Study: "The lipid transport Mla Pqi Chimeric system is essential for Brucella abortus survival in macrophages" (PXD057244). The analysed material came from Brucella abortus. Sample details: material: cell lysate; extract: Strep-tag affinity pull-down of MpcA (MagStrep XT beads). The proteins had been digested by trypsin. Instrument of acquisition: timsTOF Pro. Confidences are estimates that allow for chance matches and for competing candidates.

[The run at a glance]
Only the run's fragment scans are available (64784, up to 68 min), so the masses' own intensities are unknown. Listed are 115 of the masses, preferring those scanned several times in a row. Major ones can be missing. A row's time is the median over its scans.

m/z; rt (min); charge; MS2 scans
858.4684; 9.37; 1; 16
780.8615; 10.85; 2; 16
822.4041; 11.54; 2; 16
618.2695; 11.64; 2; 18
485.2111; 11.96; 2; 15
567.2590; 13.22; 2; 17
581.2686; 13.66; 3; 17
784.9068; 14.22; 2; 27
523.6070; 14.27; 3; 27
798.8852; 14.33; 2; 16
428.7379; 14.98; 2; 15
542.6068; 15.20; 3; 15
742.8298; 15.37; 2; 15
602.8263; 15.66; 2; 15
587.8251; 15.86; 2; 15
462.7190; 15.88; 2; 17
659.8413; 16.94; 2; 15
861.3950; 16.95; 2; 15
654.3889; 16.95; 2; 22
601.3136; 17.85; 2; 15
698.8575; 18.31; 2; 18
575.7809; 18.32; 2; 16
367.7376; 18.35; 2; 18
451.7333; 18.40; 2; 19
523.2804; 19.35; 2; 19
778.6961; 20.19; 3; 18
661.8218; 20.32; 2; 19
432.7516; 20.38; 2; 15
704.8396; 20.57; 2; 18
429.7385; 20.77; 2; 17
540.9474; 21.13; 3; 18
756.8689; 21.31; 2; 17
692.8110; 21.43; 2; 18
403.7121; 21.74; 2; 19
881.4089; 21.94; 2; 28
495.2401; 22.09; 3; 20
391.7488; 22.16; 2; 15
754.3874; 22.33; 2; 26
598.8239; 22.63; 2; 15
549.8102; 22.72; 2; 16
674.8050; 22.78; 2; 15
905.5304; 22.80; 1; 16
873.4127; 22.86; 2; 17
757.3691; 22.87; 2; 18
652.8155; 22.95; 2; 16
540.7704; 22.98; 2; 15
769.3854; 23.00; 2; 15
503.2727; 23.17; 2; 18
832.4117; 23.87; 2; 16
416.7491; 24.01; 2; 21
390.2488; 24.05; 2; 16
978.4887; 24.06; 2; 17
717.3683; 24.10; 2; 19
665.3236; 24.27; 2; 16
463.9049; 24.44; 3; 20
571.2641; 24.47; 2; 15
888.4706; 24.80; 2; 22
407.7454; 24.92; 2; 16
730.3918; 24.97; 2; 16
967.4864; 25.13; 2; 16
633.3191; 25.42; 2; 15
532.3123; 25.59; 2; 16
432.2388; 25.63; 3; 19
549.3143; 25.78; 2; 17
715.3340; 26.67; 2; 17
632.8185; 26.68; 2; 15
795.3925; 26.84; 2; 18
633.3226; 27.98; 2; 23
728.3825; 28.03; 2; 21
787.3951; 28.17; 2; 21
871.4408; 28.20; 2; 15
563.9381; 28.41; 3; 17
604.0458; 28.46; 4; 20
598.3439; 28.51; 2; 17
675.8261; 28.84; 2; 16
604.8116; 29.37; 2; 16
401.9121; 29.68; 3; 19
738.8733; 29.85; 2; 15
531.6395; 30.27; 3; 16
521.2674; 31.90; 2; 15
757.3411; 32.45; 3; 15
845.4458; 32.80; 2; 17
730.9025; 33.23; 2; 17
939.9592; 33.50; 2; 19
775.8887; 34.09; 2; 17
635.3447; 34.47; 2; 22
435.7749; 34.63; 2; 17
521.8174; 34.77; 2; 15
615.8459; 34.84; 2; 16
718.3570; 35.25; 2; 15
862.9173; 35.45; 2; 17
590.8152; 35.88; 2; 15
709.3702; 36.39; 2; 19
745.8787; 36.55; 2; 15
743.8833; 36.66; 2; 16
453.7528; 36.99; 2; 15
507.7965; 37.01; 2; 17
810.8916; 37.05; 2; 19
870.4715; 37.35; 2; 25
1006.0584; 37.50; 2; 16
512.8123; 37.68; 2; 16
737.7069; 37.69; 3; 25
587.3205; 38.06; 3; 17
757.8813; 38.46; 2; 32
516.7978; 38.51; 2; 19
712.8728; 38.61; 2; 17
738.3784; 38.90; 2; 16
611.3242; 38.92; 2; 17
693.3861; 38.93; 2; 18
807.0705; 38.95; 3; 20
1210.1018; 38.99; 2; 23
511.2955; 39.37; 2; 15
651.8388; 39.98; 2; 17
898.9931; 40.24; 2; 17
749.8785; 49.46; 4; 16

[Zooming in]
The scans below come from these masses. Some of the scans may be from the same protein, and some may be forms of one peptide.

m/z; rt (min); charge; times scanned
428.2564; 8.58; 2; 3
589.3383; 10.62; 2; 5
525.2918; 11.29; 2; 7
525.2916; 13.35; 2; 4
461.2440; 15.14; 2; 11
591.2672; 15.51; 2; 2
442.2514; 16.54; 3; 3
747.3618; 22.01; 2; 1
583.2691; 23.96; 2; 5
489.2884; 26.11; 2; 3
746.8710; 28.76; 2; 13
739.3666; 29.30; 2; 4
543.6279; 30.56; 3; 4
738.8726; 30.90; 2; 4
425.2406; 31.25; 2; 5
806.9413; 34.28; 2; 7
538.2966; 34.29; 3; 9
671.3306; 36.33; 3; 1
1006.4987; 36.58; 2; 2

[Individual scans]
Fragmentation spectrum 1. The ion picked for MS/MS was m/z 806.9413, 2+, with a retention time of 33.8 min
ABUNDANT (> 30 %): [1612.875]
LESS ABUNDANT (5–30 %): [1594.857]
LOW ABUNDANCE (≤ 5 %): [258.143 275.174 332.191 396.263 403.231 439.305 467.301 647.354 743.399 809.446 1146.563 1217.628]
Ion assignments:
m/z 258.143: y2-NH3
m/z 275.174: y2
m/z 332.191: y3
m/z 396.263: b4
m/z 403.231: y4
m/z 439.305: a5
m/z 467.301: b5
m/z 647.354: y6
m/z 1146.563: y11
m/z 1217.628: y12
m/z 1612.875: precursor
Plausible peptides:
#1 KPAVAAEDLAMIAGQK [0.90]
Source protein: Large ribosomal subunit protein uL5 (rplE, Q57CS0)

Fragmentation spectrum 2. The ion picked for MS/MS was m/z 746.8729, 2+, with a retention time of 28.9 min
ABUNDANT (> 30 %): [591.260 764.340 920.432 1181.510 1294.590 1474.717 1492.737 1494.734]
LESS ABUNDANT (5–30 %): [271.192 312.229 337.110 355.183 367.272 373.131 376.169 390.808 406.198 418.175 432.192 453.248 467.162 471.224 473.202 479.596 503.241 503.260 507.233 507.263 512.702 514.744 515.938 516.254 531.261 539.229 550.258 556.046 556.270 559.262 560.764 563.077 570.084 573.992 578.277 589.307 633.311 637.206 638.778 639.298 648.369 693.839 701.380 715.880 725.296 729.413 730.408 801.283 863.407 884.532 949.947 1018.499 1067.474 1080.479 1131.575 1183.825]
Ion assignments:
m/z 312.229: b3
m/z 406.198: y4
m/z 418.175: internal NM[Oxidation]GV
m/z 432.192: internal LNM[Oxidation]G
m/z 507.233: y5
m/z 556.270: b5-NH3
m/z 559.262: y12-CH4SO 2+
m/z 578.277: y6
m/z 591.260: y12 2+
m/z 639.298: y13-NH3 2+
m/z 764.340: y8
m/z 863.407: y9
m/z 920.432: y10
m/z 1067.474: y11
m/z 1181.510: y12
m/z 1294.590: y13
m/z 1492.737: precursor
Plausible peptides:
#1 VVLNM[Oxidation]GVGEATGDSK [0.99]
Source protein: Large ribosomal subunit protein uL5 (rplE, Q57CS0)

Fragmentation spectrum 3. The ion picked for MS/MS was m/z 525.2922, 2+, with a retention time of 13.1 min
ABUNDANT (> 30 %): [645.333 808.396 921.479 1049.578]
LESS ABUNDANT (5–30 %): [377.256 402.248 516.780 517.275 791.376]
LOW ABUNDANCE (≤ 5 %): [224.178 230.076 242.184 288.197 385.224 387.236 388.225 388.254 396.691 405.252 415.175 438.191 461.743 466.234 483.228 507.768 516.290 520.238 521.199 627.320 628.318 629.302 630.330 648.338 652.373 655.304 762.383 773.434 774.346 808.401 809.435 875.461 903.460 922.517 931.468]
Ion assignments:
m/z 224.178: b2-H2O
m/z 230.076: internal DN
m/z 242.184: b2
m/z 377.256: a3
m/z 385.224: y3-NH3
m/z 387.236: b3-H2O
m/z 388.225: b3-NH3
m/z 402.248: y3
m/z 405.252: b3
m/z 516.290: precursor-H2O 2+
m/z 516.780: precursor-NH3 2+
m/z 517.275: y4
m/z 520.238: internal LYQD
m/z 521.199: internal YQDN
m/z 627.320: y5-H2O
m/z 630.330: b5-H2O
m/z 645.333: y5
m/z 648.338: b5
m/z 762.383: b6
m/z 791.376: y6-NH3
m/z 808.396: y6
m/z 875.461: b7
m/z 903.460: y7-H2O
m/z 921.479: y7
m/z 1049.578: precursor
Plausible peptides:
#1 KLYQDNIR [0.99]
Source protein: Large ribosomal subunit protein uL5 (rplE, Q57CS0)

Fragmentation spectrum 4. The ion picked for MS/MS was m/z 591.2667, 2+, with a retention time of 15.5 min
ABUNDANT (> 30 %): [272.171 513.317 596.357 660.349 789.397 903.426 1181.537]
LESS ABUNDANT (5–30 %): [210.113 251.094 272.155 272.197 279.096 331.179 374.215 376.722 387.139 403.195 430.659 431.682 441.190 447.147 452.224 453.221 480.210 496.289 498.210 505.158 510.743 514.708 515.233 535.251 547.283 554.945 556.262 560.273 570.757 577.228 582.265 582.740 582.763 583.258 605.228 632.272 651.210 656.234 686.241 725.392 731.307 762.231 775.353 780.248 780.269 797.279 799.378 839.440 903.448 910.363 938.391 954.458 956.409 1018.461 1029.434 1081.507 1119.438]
Ion assignments:
m/z 272.171: y2
m/z 279.096: b2
m/z 452.224: y7 2+
m/z 496.289: y4-NH3
m/z 505.158: b4-NH3
m/z 513.317: y4
m/z 582.265: precursor-H2O 2+
m/z 582.763: precursor-NH3 2+
m/z 651.210: b5-H2O
m/z 660.349: y5
m/z 725.392: y6-CH4SO
m/z 780.248: b6-NH3
m/z 789.397: y6
m/z 797.279: b6
m/z 839.440: y7-CH4SO
m/z 903.426: y7
m/z 910.363: b7
m/z 954.458: y8-CH4SO
m/z 1018.461: y8
Plausible peptides:
#1 YDNEM[Oxidation]QIPR [0.99]
Source protein: Large ribosomal subunit protein uL5 (rplE, Q57CS0)

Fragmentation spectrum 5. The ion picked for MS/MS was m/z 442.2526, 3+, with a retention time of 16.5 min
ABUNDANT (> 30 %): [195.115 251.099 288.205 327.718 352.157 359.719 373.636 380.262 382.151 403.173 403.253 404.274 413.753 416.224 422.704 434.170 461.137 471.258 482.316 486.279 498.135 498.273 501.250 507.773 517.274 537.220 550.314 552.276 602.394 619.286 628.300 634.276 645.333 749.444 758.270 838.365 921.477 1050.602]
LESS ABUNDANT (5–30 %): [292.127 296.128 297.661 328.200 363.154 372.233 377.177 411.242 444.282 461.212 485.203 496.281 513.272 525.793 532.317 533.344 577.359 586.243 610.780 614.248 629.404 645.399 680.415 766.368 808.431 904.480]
Compared with scan 3, this peptide measures about 275.17 Da heavier. Shared peaks include that scan's y4, y5 and y7. Shifted by that mass: that scan's b3 to 680.415 (b5 here).
Ion assignments:
m/z 288.205: y2
m/z 517.274: y4
m/z 645.333: y5
m/z 680.415: b5
m/z 921.477: y7
Plausible peptides:
#1 FKKLYQDNIR [0.90]
Source protein: Large ribosomal subunit protein uL5 (rplE, Q57CS0)

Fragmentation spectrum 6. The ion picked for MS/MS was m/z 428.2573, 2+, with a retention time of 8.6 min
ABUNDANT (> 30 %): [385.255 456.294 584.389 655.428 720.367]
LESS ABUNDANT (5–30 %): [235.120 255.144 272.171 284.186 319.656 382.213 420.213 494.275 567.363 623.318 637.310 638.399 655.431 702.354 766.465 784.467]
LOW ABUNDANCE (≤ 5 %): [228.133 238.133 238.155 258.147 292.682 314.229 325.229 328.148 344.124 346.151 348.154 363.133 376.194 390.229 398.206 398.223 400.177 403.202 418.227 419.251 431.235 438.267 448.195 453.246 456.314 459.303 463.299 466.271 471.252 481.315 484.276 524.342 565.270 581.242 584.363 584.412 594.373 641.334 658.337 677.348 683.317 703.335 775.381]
Ion assignments:
m/z 255.144: y2-NH3
m/z 272.171: y2
m/z 284.186: y5-NH3 2+
m/z 382.213: b4-H2O
m/z 385.255: y3
m/z 419.251: precursor-H2O 2+
m/z 453.246: b5-H2O
m/z 456.294: y4
m/z 471.252: b5
m/z 567.363: y5-NH3
m/z 584.389: y5
m/z 638.399: y6-NH3
m/z 655.428: y6
m/z 766.465: y7-H2O
m/z 784.467: y7
Plausible peptides:
#1 AEAKALPR [0.99]
Source protein: Large ribosomal subunit protein uL5 (rplE, Q57CS0)

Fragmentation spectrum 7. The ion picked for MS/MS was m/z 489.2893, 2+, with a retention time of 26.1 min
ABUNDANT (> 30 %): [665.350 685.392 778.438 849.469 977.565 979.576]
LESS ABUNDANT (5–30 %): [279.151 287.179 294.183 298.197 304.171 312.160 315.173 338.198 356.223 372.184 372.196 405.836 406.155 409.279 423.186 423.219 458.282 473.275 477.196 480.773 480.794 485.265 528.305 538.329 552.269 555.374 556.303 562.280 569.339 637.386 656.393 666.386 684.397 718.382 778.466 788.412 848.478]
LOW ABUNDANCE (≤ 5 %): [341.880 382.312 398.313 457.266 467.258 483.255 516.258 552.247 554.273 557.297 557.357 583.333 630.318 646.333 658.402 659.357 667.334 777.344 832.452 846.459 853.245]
Ion assignments:
m/z 294.183: y2
m/z 409.279: b4-NH3
m/z 423.219: y3
m/z 480.773: precursor-NH3 2+
m/z 485.265: internal LLEE
m/z 538.329: b5-NH3
m/z 552.269: y4
m/z 665.350: y5
m/z 666.386: b6-H2O
m/z 684.397: b6
m/z 778.438: y6
m/z 832.452: y7-NH3
m/z 849.469: y7
m/z 977.565: precursor
Plausible peptides:
#1 KALLEEFK [0.99]
Source protein: Large ribosomal subunit protein uL5 (rplE, Q57CS0)

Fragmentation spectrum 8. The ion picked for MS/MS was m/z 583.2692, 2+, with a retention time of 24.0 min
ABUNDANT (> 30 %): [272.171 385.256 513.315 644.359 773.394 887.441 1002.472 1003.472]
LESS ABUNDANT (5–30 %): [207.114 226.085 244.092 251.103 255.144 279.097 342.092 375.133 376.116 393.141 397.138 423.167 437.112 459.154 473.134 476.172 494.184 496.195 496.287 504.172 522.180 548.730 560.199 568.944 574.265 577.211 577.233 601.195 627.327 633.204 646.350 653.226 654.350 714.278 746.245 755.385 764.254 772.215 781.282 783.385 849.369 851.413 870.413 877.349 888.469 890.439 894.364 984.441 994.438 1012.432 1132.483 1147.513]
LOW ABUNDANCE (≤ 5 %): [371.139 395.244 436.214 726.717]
Relative to scan 4, the neutral mass is about 16.00 Da lighter. Shared peaks include that scan's b2, y2 and y4. Moved by the same mass: that scan's b6 to 781.282, b7 to 894.364, y5 to 644.359, y6 to 773.394, y7 to 887.441.
Ion assignments:
m/z 244.092: internal NE
m/z 251.103: a2
m/z 255.144: y2-NH3
m/z 272.171: y2
m/z 279.097: b2
m/z 375.133: b3-H2O
m/z 376.116: b3-NH3
m/z 385.256: y3
m/z 393.141: b3
m/z 496.287: y4-NH3
m/z 504.172: b4-H2O
m/z 513.315: y4
m/z 522.180: b4
m/z 574.265: precursor-H2O 2+
m/z 627.327: y5-NH3
m/z 644.359: y5
m/z 653.226: b5
m/z 755.385: y6-H2O
m/z 764.254: b6-NH3
m/z 773.394: y6
m/z 781.282: b6
m/z 870.413: y7-NH3
m/z 877.349: b7-NH3
m/z 887.441: y7
m/z 894.364: b7
m/z 984.441: y8-H2O
m/z 1002.472: y8
Plausible peptides:
#1 YDNEMQIPR [0.99]
Source protein: Large ribosomal subunit protein uL5 (rplE, Q57CS0)

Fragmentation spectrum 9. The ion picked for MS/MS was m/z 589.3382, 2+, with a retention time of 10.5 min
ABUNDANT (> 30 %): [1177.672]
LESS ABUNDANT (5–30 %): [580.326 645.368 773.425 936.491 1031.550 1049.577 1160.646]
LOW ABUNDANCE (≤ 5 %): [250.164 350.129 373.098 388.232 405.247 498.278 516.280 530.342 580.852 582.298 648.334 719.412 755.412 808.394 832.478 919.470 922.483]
Compared with scan 3, this peptide measures about 128.09 Da heavier. The peaks in common include scan 3's b3 and b5. Shifted by that mass: scan 3's y3 to 530.342 (y4 here), y4 to 645.368 (y5 here), y5 to 773.425 (y6 here), y6 to 936.491 (y7 here), y7 to 1049.577 (y8 here).
Ion assignments:
m/z 405.247: b3
m/z 516.280: b8 2+
m/z 530.342: y4
m/z 580.326: precursor-H2O 2+
m/z 645.368: y5
m/z 648.334: b5
m/z 755.412: y6-H2O
m/z 773.425: y6
m/z 919.470: y7-NH3
m/z 936.491: y7
m/z 1031.550: b8
m/z 1049.577: y8
m/z 1177.672: precursor
Plausible peptides:
#1 KLYQDNIRK [0.99]
Source protein: Large ribosomal subunit protein uL5 (rplE, Q57CS0)

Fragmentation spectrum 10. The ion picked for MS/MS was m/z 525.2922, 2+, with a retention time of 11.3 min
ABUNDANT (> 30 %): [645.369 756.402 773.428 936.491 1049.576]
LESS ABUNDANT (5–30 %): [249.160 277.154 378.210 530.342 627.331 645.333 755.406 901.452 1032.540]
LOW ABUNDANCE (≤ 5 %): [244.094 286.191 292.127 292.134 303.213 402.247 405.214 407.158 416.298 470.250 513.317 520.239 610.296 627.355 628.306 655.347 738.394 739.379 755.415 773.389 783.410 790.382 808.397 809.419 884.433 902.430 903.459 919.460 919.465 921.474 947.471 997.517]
Against scan 9, the neutral mass is about 128.09 Da lighter. Shared peaks include that scan's y4, y5, y6 and y7. Moved by the same mass: scan 9's b3 to 277.154 (b2 here), b5 to 520.239 (b4 here).
Ion assignments:
m/z 244.094: internal QD
m/z 249.160: a2
m/z 277.154: b2
m/z 286.191: y2-NH3
m/z 292.127: internal YQ
m/z 303.213: y2
m/z 378.210: y6-H2O 2+
m/z 405.214: b3
m/z 407.158: internal YQD
m/z 416.298: y3
m/z 513.317: y4-NH3
m/z 520.239: b4
m/z 530.342: y4
m/z 627.355: y5-H2O
m/z 645.369: y5
m/z 755.415: y6-H2O
m/z 756.402: y6-NH3
m/z 773.428: y6
m/z 919.465: y7-NH3
m/z 936.491: y7
m/z 1049.576: precursor
Plausible peptides:
#1 LYQDNIRK [0.99]
Source protein: Large ribosomal subunit protein uL5 (rplE, Q57CS0)

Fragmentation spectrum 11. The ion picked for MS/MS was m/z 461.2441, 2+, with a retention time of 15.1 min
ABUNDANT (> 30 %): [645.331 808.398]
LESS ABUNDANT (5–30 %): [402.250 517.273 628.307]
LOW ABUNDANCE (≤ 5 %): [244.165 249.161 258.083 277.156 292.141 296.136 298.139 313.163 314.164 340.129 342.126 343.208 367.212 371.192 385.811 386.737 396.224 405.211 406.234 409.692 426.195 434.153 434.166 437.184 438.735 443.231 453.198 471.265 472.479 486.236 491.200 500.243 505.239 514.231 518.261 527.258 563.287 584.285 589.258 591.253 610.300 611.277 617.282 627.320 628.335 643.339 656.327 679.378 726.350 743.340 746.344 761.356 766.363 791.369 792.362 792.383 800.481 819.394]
Relative to scan 3, this peptide measures about 128.10 Da lighter. Recurring here: that scan's y3, y4, y5 and y6. Moved by the same mass: scan 3's b3 to 277.156 (b2 here).
Ion assignments:
m/z 249.161: a2
m/z 277.156: b2
m/z 314.164: y5-H2O 2+
m/z 402.250: y3
m/z 405.211: b3
m/z 500.243: y4-NH3
m/z 517.273: y4
m/z 627.320: y5-H2O
m/z 628.307: y5-NH3
m/z 645.331: y5
m/z 791.369: y6-NH3
m/z 808.398: y6
Plausible peptides:
#1 LYQDNIR [0.99]
Source protein: Large ribosomal subunit protein uL5 (rplE, Q57CS0)

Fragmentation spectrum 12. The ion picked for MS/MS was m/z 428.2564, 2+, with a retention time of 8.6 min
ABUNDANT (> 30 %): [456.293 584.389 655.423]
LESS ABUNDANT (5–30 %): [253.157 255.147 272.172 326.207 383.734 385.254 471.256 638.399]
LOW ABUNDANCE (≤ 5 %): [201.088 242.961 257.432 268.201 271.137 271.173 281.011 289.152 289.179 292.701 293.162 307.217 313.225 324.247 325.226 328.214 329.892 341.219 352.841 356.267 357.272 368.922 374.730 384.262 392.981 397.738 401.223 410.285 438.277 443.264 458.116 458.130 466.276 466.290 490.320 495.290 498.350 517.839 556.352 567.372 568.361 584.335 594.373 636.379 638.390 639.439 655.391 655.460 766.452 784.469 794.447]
Same precursor as scan 6 and at about the same time. The peaks in common include that scan's b5, y2, y3, y4, y5, y6 and y7.
Ion assignments:
m/z 201.088: b2
m/z 255.147: y2-NH3
m/z 272.172: y2
m/z 292.701: y5 2+
m/z 313.225: internal KAL
m/z 328.214: y6 2+
m/z 383.734: y7-H2O 2+
m/z 384.262: internal AKAL
m/z 385.254: y3
m/z 443.264: a5
m/z 456.293: y4
m/z 471.256: b5
m/z 567.372: y5-NH3
m/z 584.335: b6
m/z 584.389: y5
m/z 638.399: y6-NH3
m/z 655.423: y6
m/z 766.452: y7-H2O
m/z 784.469: y7
Plausible peptides:
#1 AEAKALPR [0.99]
Source protein: Large ribosomal subunit protein uL5 (rplE, Q57CS0)

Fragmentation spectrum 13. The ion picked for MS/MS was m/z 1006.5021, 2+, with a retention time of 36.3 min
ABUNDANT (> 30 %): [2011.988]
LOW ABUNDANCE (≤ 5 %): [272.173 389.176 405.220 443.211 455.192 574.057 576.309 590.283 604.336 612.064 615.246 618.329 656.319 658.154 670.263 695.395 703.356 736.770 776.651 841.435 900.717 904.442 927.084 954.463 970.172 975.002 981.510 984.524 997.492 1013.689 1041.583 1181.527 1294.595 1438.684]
Ion assignments:
m/z 272.173: y2
m/z 703.356: b6
m/z 954.463: y8-CH4SO
m/z 997.492: precursor-H2O 2+
m/z 1181.527: y9
m/z 1438.684: y11-H2O
m/z 2011.988: precursor
Plausible peptides:
#1 ALLEEFKYDNEM[Oxidation]QIPR [0.60]
#2 something unlisted [0.40]
Source protein: Large ribosomal subunit protein uL5 (rplE, Q57CS0), if the peptide is right

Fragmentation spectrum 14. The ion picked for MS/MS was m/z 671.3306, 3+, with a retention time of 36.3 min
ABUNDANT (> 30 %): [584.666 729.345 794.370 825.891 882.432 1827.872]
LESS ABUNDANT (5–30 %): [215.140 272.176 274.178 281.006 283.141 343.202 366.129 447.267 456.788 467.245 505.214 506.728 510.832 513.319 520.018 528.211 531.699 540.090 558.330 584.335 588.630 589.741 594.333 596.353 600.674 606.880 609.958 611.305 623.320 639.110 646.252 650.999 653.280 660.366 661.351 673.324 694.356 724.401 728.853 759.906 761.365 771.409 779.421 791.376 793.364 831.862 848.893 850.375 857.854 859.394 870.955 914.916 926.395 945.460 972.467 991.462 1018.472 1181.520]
Relative to scan 4, the neutral mass is about 830.45 Da heavier. The peaks in common include that scan's y2, y4 and y8.
Ion assignments:
m/z 272.176: y2
m/z 513.319: y4
m/z 596.353: y5-CH4SO
m/z 609.958: y14 3+
m/z 728.853: y11 2+
m/z 793.364: y12 2+
m/z 848.893: y13-H2O 2+
m/z 1018.472: y8
m/z 1181.520: y9
m/z 1827.872: y14
Plausible peptides:
#1 ALLEEFKYDNEM[Oxidation]QIPR [0.90]
Source protein: Large ribosomal subunit protein uL5 (rplE, Q57CS0)

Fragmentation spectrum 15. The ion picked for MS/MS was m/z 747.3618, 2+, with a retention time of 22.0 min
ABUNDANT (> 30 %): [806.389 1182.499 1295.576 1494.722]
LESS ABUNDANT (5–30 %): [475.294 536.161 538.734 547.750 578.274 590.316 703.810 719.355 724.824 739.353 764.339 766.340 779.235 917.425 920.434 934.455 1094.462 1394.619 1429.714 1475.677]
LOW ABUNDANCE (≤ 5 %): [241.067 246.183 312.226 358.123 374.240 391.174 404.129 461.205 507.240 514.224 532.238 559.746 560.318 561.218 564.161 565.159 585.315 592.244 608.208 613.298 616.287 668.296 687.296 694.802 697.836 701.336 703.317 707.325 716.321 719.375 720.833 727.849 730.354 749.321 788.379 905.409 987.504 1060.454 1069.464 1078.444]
Relative to scan 2, this peptide measures about 0.98 Da heavier. Shared peaks include scan 2's b3, y5, y6, y8 and y10. Shifted by that mass: that scan's y12 to 1182.499, y13 to 1295.576.
Ion assignments:
m/z 312.226: b3
m/z 507.240: y5
m/z 578.274: y6
m/z 613.298: b6-H2O
m/z 697.836: y14 2+
m/z 707.325: y7
m/z 764.339: y8
m/z 920.434: y10
m/z 1182.499: y12
m/z 1295.576: y13
m/z 1394.619: y14
Plausible peptides:
#1 VVLN[Deamidated]M[Oxidation]GVGEATGDSK [0.99]
Source protein: Large ribosomal subunit protein uL5 (rplE, Q57CS0)

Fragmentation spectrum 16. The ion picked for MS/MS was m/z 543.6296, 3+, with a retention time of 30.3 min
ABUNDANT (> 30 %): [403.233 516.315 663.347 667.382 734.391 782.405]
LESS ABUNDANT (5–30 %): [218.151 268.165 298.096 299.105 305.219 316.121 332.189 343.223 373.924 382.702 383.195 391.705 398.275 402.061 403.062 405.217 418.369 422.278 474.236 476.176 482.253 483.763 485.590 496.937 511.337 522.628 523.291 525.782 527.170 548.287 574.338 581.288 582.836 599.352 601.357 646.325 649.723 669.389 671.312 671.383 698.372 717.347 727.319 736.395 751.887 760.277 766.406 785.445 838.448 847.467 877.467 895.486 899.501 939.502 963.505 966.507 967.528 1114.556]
Against scan 1, the neutral mass is about 16.00 Da heavier. Shared peaks include that scan's y3 and y4. Shifted by that mass: that scan's y6 to 663.347.
Ion assignments:
m/z 268.165: internal PAV
m/z 332.189: y3
m/z 382.702: b8-H2O 2+
m/z 383.195: b8-NH3 2+
m/z 391.705: b8 2+
m/z 403.233: y4
m/z 483.763: b10 2+
m/z 516.315: y5
m/z 548.287: b11-H2O 2+
m/z 599.352: y6-CH4SO
m/z 646.325: y6-NH3
m/z 663.347: y6
m/z 667.382: b7
m/z 717.347: y7-NH3
m/z 734.391: y7
m/z 782.405: b8
m/z 847.467: y8
m/z 877.467: b9-H2O
m/z 895.486: b9
m/z 966.507: b10
Plausible peptides:
#1 KPAVAAEDLAM[Oxidation]IAGQK [0.90]
Source protein: Large ribosomal subunit protein uL5 (rplE, Q57CS0)

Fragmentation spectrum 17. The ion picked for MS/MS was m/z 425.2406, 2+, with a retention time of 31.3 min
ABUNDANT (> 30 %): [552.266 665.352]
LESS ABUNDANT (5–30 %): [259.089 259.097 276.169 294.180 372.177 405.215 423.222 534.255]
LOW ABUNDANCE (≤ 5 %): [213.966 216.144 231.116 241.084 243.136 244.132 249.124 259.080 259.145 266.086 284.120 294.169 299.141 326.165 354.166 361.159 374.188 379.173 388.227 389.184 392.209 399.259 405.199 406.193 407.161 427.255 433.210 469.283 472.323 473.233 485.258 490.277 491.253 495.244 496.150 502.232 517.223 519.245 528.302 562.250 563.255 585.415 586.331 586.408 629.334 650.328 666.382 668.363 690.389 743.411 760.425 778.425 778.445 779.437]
Compared with scan 7, this peptide measures about 128.10 Da lighter. The peaks in common include scan 7's y2, y3, y4, y5 and y6.
Ion assignments:
m/z 276.169: y2-H2O
m/z 294.180: y2
m/z 354.166: internal LEE-H2O
m/z 372.177: internal LEE
m/z 399.259: a4
m/z 405.215: y3-H2O
m/z 406.193: y3-NH3
m/z 423.222: y3
m/z 427.255: b4
m/z 485.258: internal LLEE
m/z 519.245: internal LEEF
m/z 534.255: y4-H2O
m/z 552.266: y4
m/z 665.352: y5
m/z 760.425: y6-H2O
m/z 778.425: y6
Plausible peptides:
#1 ALLEEFK [0.99]
Source protein: Large ribosomal subunit protein uL5 (rplE, Q57CS0)

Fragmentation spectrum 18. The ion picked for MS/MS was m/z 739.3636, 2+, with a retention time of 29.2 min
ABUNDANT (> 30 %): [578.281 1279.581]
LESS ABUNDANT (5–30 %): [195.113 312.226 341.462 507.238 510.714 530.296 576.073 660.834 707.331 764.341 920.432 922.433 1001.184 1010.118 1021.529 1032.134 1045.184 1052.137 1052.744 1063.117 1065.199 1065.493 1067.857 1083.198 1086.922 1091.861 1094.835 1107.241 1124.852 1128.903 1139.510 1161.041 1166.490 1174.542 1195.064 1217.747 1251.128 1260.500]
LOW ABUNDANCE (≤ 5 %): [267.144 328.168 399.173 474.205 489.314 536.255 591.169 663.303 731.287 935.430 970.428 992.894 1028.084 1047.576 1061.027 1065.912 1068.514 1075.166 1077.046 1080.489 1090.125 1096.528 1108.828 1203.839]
Relative to scan 15, this peptide measures about 16.00 Da lighter. The peaks in common include scan 15's b3, y5, y6, y7, y8 and y10. Shifted by that mass: that scan's y12 to 1166.490, y13 to 1279.581.
Ion assignments:
m/z 312.226: b3
m/z 507.238: y5
m/z 578.281: y6
m/z 707.331: y7
m/z 764.341: y8
m/z 920.432: y10
m/z 1166.490: y12
m/z 1279.581: y13
Plausible peptides:
#1 VVLN[Deamidated]MGVGEATGDSK [0.98]
Source protein: Large ribosomal subunit protein uL5 (rplE, Q57CS0)

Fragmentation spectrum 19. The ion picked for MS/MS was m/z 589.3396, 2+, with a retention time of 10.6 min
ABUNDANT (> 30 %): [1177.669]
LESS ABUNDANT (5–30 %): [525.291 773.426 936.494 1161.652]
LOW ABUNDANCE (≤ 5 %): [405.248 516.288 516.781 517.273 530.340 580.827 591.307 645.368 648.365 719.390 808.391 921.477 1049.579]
The same precursor as scan 9 and at about the same time. Recurring here: scan 9's b3, b8 2+, y4, y5, y6, y7 and y8.
Ion assignments:
m/z 405.248: b3
m/z 516.288: b8 2+
m/z 516.781: y8-NH3 2+
m/z 525.291: y8 2+
m/z 530.340: y4
m/z 580.827: precursor-NH3 2+
m/z 645.368: y5
m/z 773.426: y6
m/z 936.494: y7
m/z 1049.579: y8
m/z 1177.669: precursor
Plausible peptides:
#1 KLYQDNIRK [0.99]
Source protein: Large ribosomal subunit protein uL5 (rplE, Q57CS0)

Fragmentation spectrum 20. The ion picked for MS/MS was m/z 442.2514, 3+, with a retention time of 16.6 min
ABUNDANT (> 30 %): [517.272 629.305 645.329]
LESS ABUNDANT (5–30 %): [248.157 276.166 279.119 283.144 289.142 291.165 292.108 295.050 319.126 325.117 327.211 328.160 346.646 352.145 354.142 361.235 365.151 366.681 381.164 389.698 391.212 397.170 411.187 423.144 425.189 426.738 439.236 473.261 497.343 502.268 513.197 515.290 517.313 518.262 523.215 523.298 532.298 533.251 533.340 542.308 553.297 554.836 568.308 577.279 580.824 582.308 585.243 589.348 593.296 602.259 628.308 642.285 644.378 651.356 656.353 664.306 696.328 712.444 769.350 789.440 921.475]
The same precursor as scan 5 and at about the same time. Recurring here: that scan's y4, y5 and y7.
Ion assignments:
m/z 276.166: b2
m/z 517.272: y4
m/z 533.340: internal KKLY
m/z 580.824: y9-NH3 2+
m/z 628.308: y5-NH3
m/z 645.329: y5
m/z 921.475: y7
Plausible peptides:
#1 FKKLYQDNIR [0.99]
Source protein: Large ribosomal subunit protein uL5 (rplE, Q57CS0)

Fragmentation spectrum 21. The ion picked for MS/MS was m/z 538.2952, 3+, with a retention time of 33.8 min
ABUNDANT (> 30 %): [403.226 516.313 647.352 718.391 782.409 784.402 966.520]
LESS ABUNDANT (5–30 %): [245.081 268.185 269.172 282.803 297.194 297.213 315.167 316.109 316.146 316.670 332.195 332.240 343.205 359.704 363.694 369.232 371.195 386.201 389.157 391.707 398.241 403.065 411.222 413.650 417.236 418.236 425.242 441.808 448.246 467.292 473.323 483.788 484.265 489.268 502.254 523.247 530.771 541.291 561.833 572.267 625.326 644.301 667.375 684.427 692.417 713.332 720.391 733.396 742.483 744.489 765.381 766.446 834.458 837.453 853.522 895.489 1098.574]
The same neutral mass as scan 1, in a different charge state and at about the same time. Recurring here: scan 1's b5, y3, y4 and y6.
Ion assignments:
m/z 297.194: b3
m/z 315.167: y3-NH3
m/z 332.195: y3
m/z 359.704: y7 2+
m/z 371.195: internal VAAE
m/z 386.201: y4-NH3
m/z 391.707: b8 2+
m/z 403.226: y4
m/z 448.246: b9 2+
m/z 467.292: b5
m/z 516.313: y5
m/z 647.352: y6
m/z 667.375: b7
m/z 718.391: y7
m/z 765.381: b8-NH3
m/z 782.409: b8
m/z 895.489: b9
m/z 966.520: b10
Plausible peptides:
#1 KPAVAAEDLAMIAGQK [0.99]
Source protein: Large ribosomal subunit protein uL5 (rplE, Q57CS0)

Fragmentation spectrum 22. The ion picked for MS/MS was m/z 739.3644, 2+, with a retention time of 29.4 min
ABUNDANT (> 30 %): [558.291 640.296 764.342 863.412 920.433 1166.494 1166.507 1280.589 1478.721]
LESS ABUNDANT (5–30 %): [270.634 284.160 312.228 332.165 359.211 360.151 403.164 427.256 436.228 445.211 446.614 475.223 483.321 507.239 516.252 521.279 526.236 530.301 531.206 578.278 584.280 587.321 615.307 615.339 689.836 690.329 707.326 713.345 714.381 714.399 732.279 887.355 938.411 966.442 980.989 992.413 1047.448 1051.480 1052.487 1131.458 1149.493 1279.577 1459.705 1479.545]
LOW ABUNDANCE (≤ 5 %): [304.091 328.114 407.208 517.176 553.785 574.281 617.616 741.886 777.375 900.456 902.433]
Same precursor as scan 18 and at about the same time. Shared peaks include scan 18's b3, y5, y6, y7, y8, y10, y12 and y13.
Ion assignments:
m/z 312.228: b3
m/z 403.164: internal N[Deamidated]MGV
m/z 427.256: b4
m/z 507.239: y5
m/z 526.236: y11 2+
m/z 530.301: a5
m/z 558.291: b5
m/z 578.278: y6
m/z 587.321: a6
m/z 615.307: b6
m/z 640.296: y13 2+
m/z 689.836: y14 2+
m/z 707.326: y7
m/z 714.381: b7
m/z 764.342: y8
m/z 863.412: y9
m/z 900.456: b9
m/z 902.433: y10-H2O
m/z 920.433: y10
m/z 1051.480: y11
m/z 1149.493: y12-NH3
m/z 1166.494: y12
m/z 1279.577: y13
Plausible peptides:
#1 VVLN[Deamidated]MGVGEATGDSK [0.99]
Source protein: Large ribosomal subunit protein uL5 (rplE, Q57CS0)

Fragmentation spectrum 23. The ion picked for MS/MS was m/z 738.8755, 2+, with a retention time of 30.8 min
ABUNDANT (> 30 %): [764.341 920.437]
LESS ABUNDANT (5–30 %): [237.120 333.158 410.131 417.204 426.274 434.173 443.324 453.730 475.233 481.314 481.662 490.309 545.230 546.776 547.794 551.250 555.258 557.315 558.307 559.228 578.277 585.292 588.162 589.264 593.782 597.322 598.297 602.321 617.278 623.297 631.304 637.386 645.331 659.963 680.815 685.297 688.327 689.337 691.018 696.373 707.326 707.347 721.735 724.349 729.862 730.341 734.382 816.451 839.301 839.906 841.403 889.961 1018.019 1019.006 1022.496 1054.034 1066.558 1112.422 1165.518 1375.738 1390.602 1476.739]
Compared with scan 18, this peptide measures about 0.98 Da lighter. The peaks in common include that scan's y6, y7, y8 and y10. Moved by the same mass: that scan's y12 to 1165.518.
Ion assignments:
m/z 426.274: b4
m/z 557.315: b5
m/z 578.277: y6
m/z 680.815: y14-NH3 2+
m/z 689.337: y14 2+
m/z 696.373: b7-NH3
m/z 707.326: y7
m/z 729.862: precursor-H2O 2+
m/z 764.341: y8
m/z 920.437: y10
m/z 1165.518: y12
m/z 1476.739: precursor
Plausible peptides:
#1 VVLNMGVGEATGDSK [0.99]
Source protein: Large ribosomal subunit protein uL5 (rplE, Q57CS0)

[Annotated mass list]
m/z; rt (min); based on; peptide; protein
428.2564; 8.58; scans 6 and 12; AEAKALPR; rplE
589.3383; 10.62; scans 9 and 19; KLYQDNIRK; rplE
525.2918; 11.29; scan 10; LYQDNIRK; rplE
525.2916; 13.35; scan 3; KLYQDNIR; rplE
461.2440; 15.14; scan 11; LYQDNIR; rplE
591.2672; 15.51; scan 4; YDNEM[Oxidation]QIPR; rplE
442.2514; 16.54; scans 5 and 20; FKKLYQDNIR; rplE
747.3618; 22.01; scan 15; VVLN[Deamidated]M[Oxidation]GVGEATGDSK; rplE
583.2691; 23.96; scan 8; YDNEMQIPR; rplE
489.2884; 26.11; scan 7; KALLEEFK; rplE
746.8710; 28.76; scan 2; VVLNM[Oxidation]GVGEATGDSK; rplE
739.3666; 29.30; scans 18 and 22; VVLN[Deamidated]MGVGEATGDSK; rplE
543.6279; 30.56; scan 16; KPAVAAEDLAM[Oxidation]IAGQK; rplE
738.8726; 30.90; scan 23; VVLNMGVGEATGDSK; rplE
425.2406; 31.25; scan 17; ALLEEFK; rplE
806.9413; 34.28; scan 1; KPAVAAEDLAMIAGQK; rplE
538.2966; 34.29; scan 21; KPAVAAEDLAMIAGQK; rplE
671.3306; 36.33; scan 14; ALLEEFKYDNEM[Oxidation]QIPR; rplE
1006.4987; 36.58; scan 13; ALLEEFKYDNEM[Oxidation]QIPR (uncertain); rplE, if the peptide is right

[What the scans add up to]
- Scans 1, 2, 3, 4, 5, 6, 7, 8, 9, 10, 11, 12, 14, 15, 16, 17, 18, 19, 20, 21, 22 and 23: 12 peptides of Large ribosomal subunit protein uL5 (rplE, Q57CS0). These scans cover residues 2-36 and 40-70 of its 185 residues. Scan 13 may belong here too.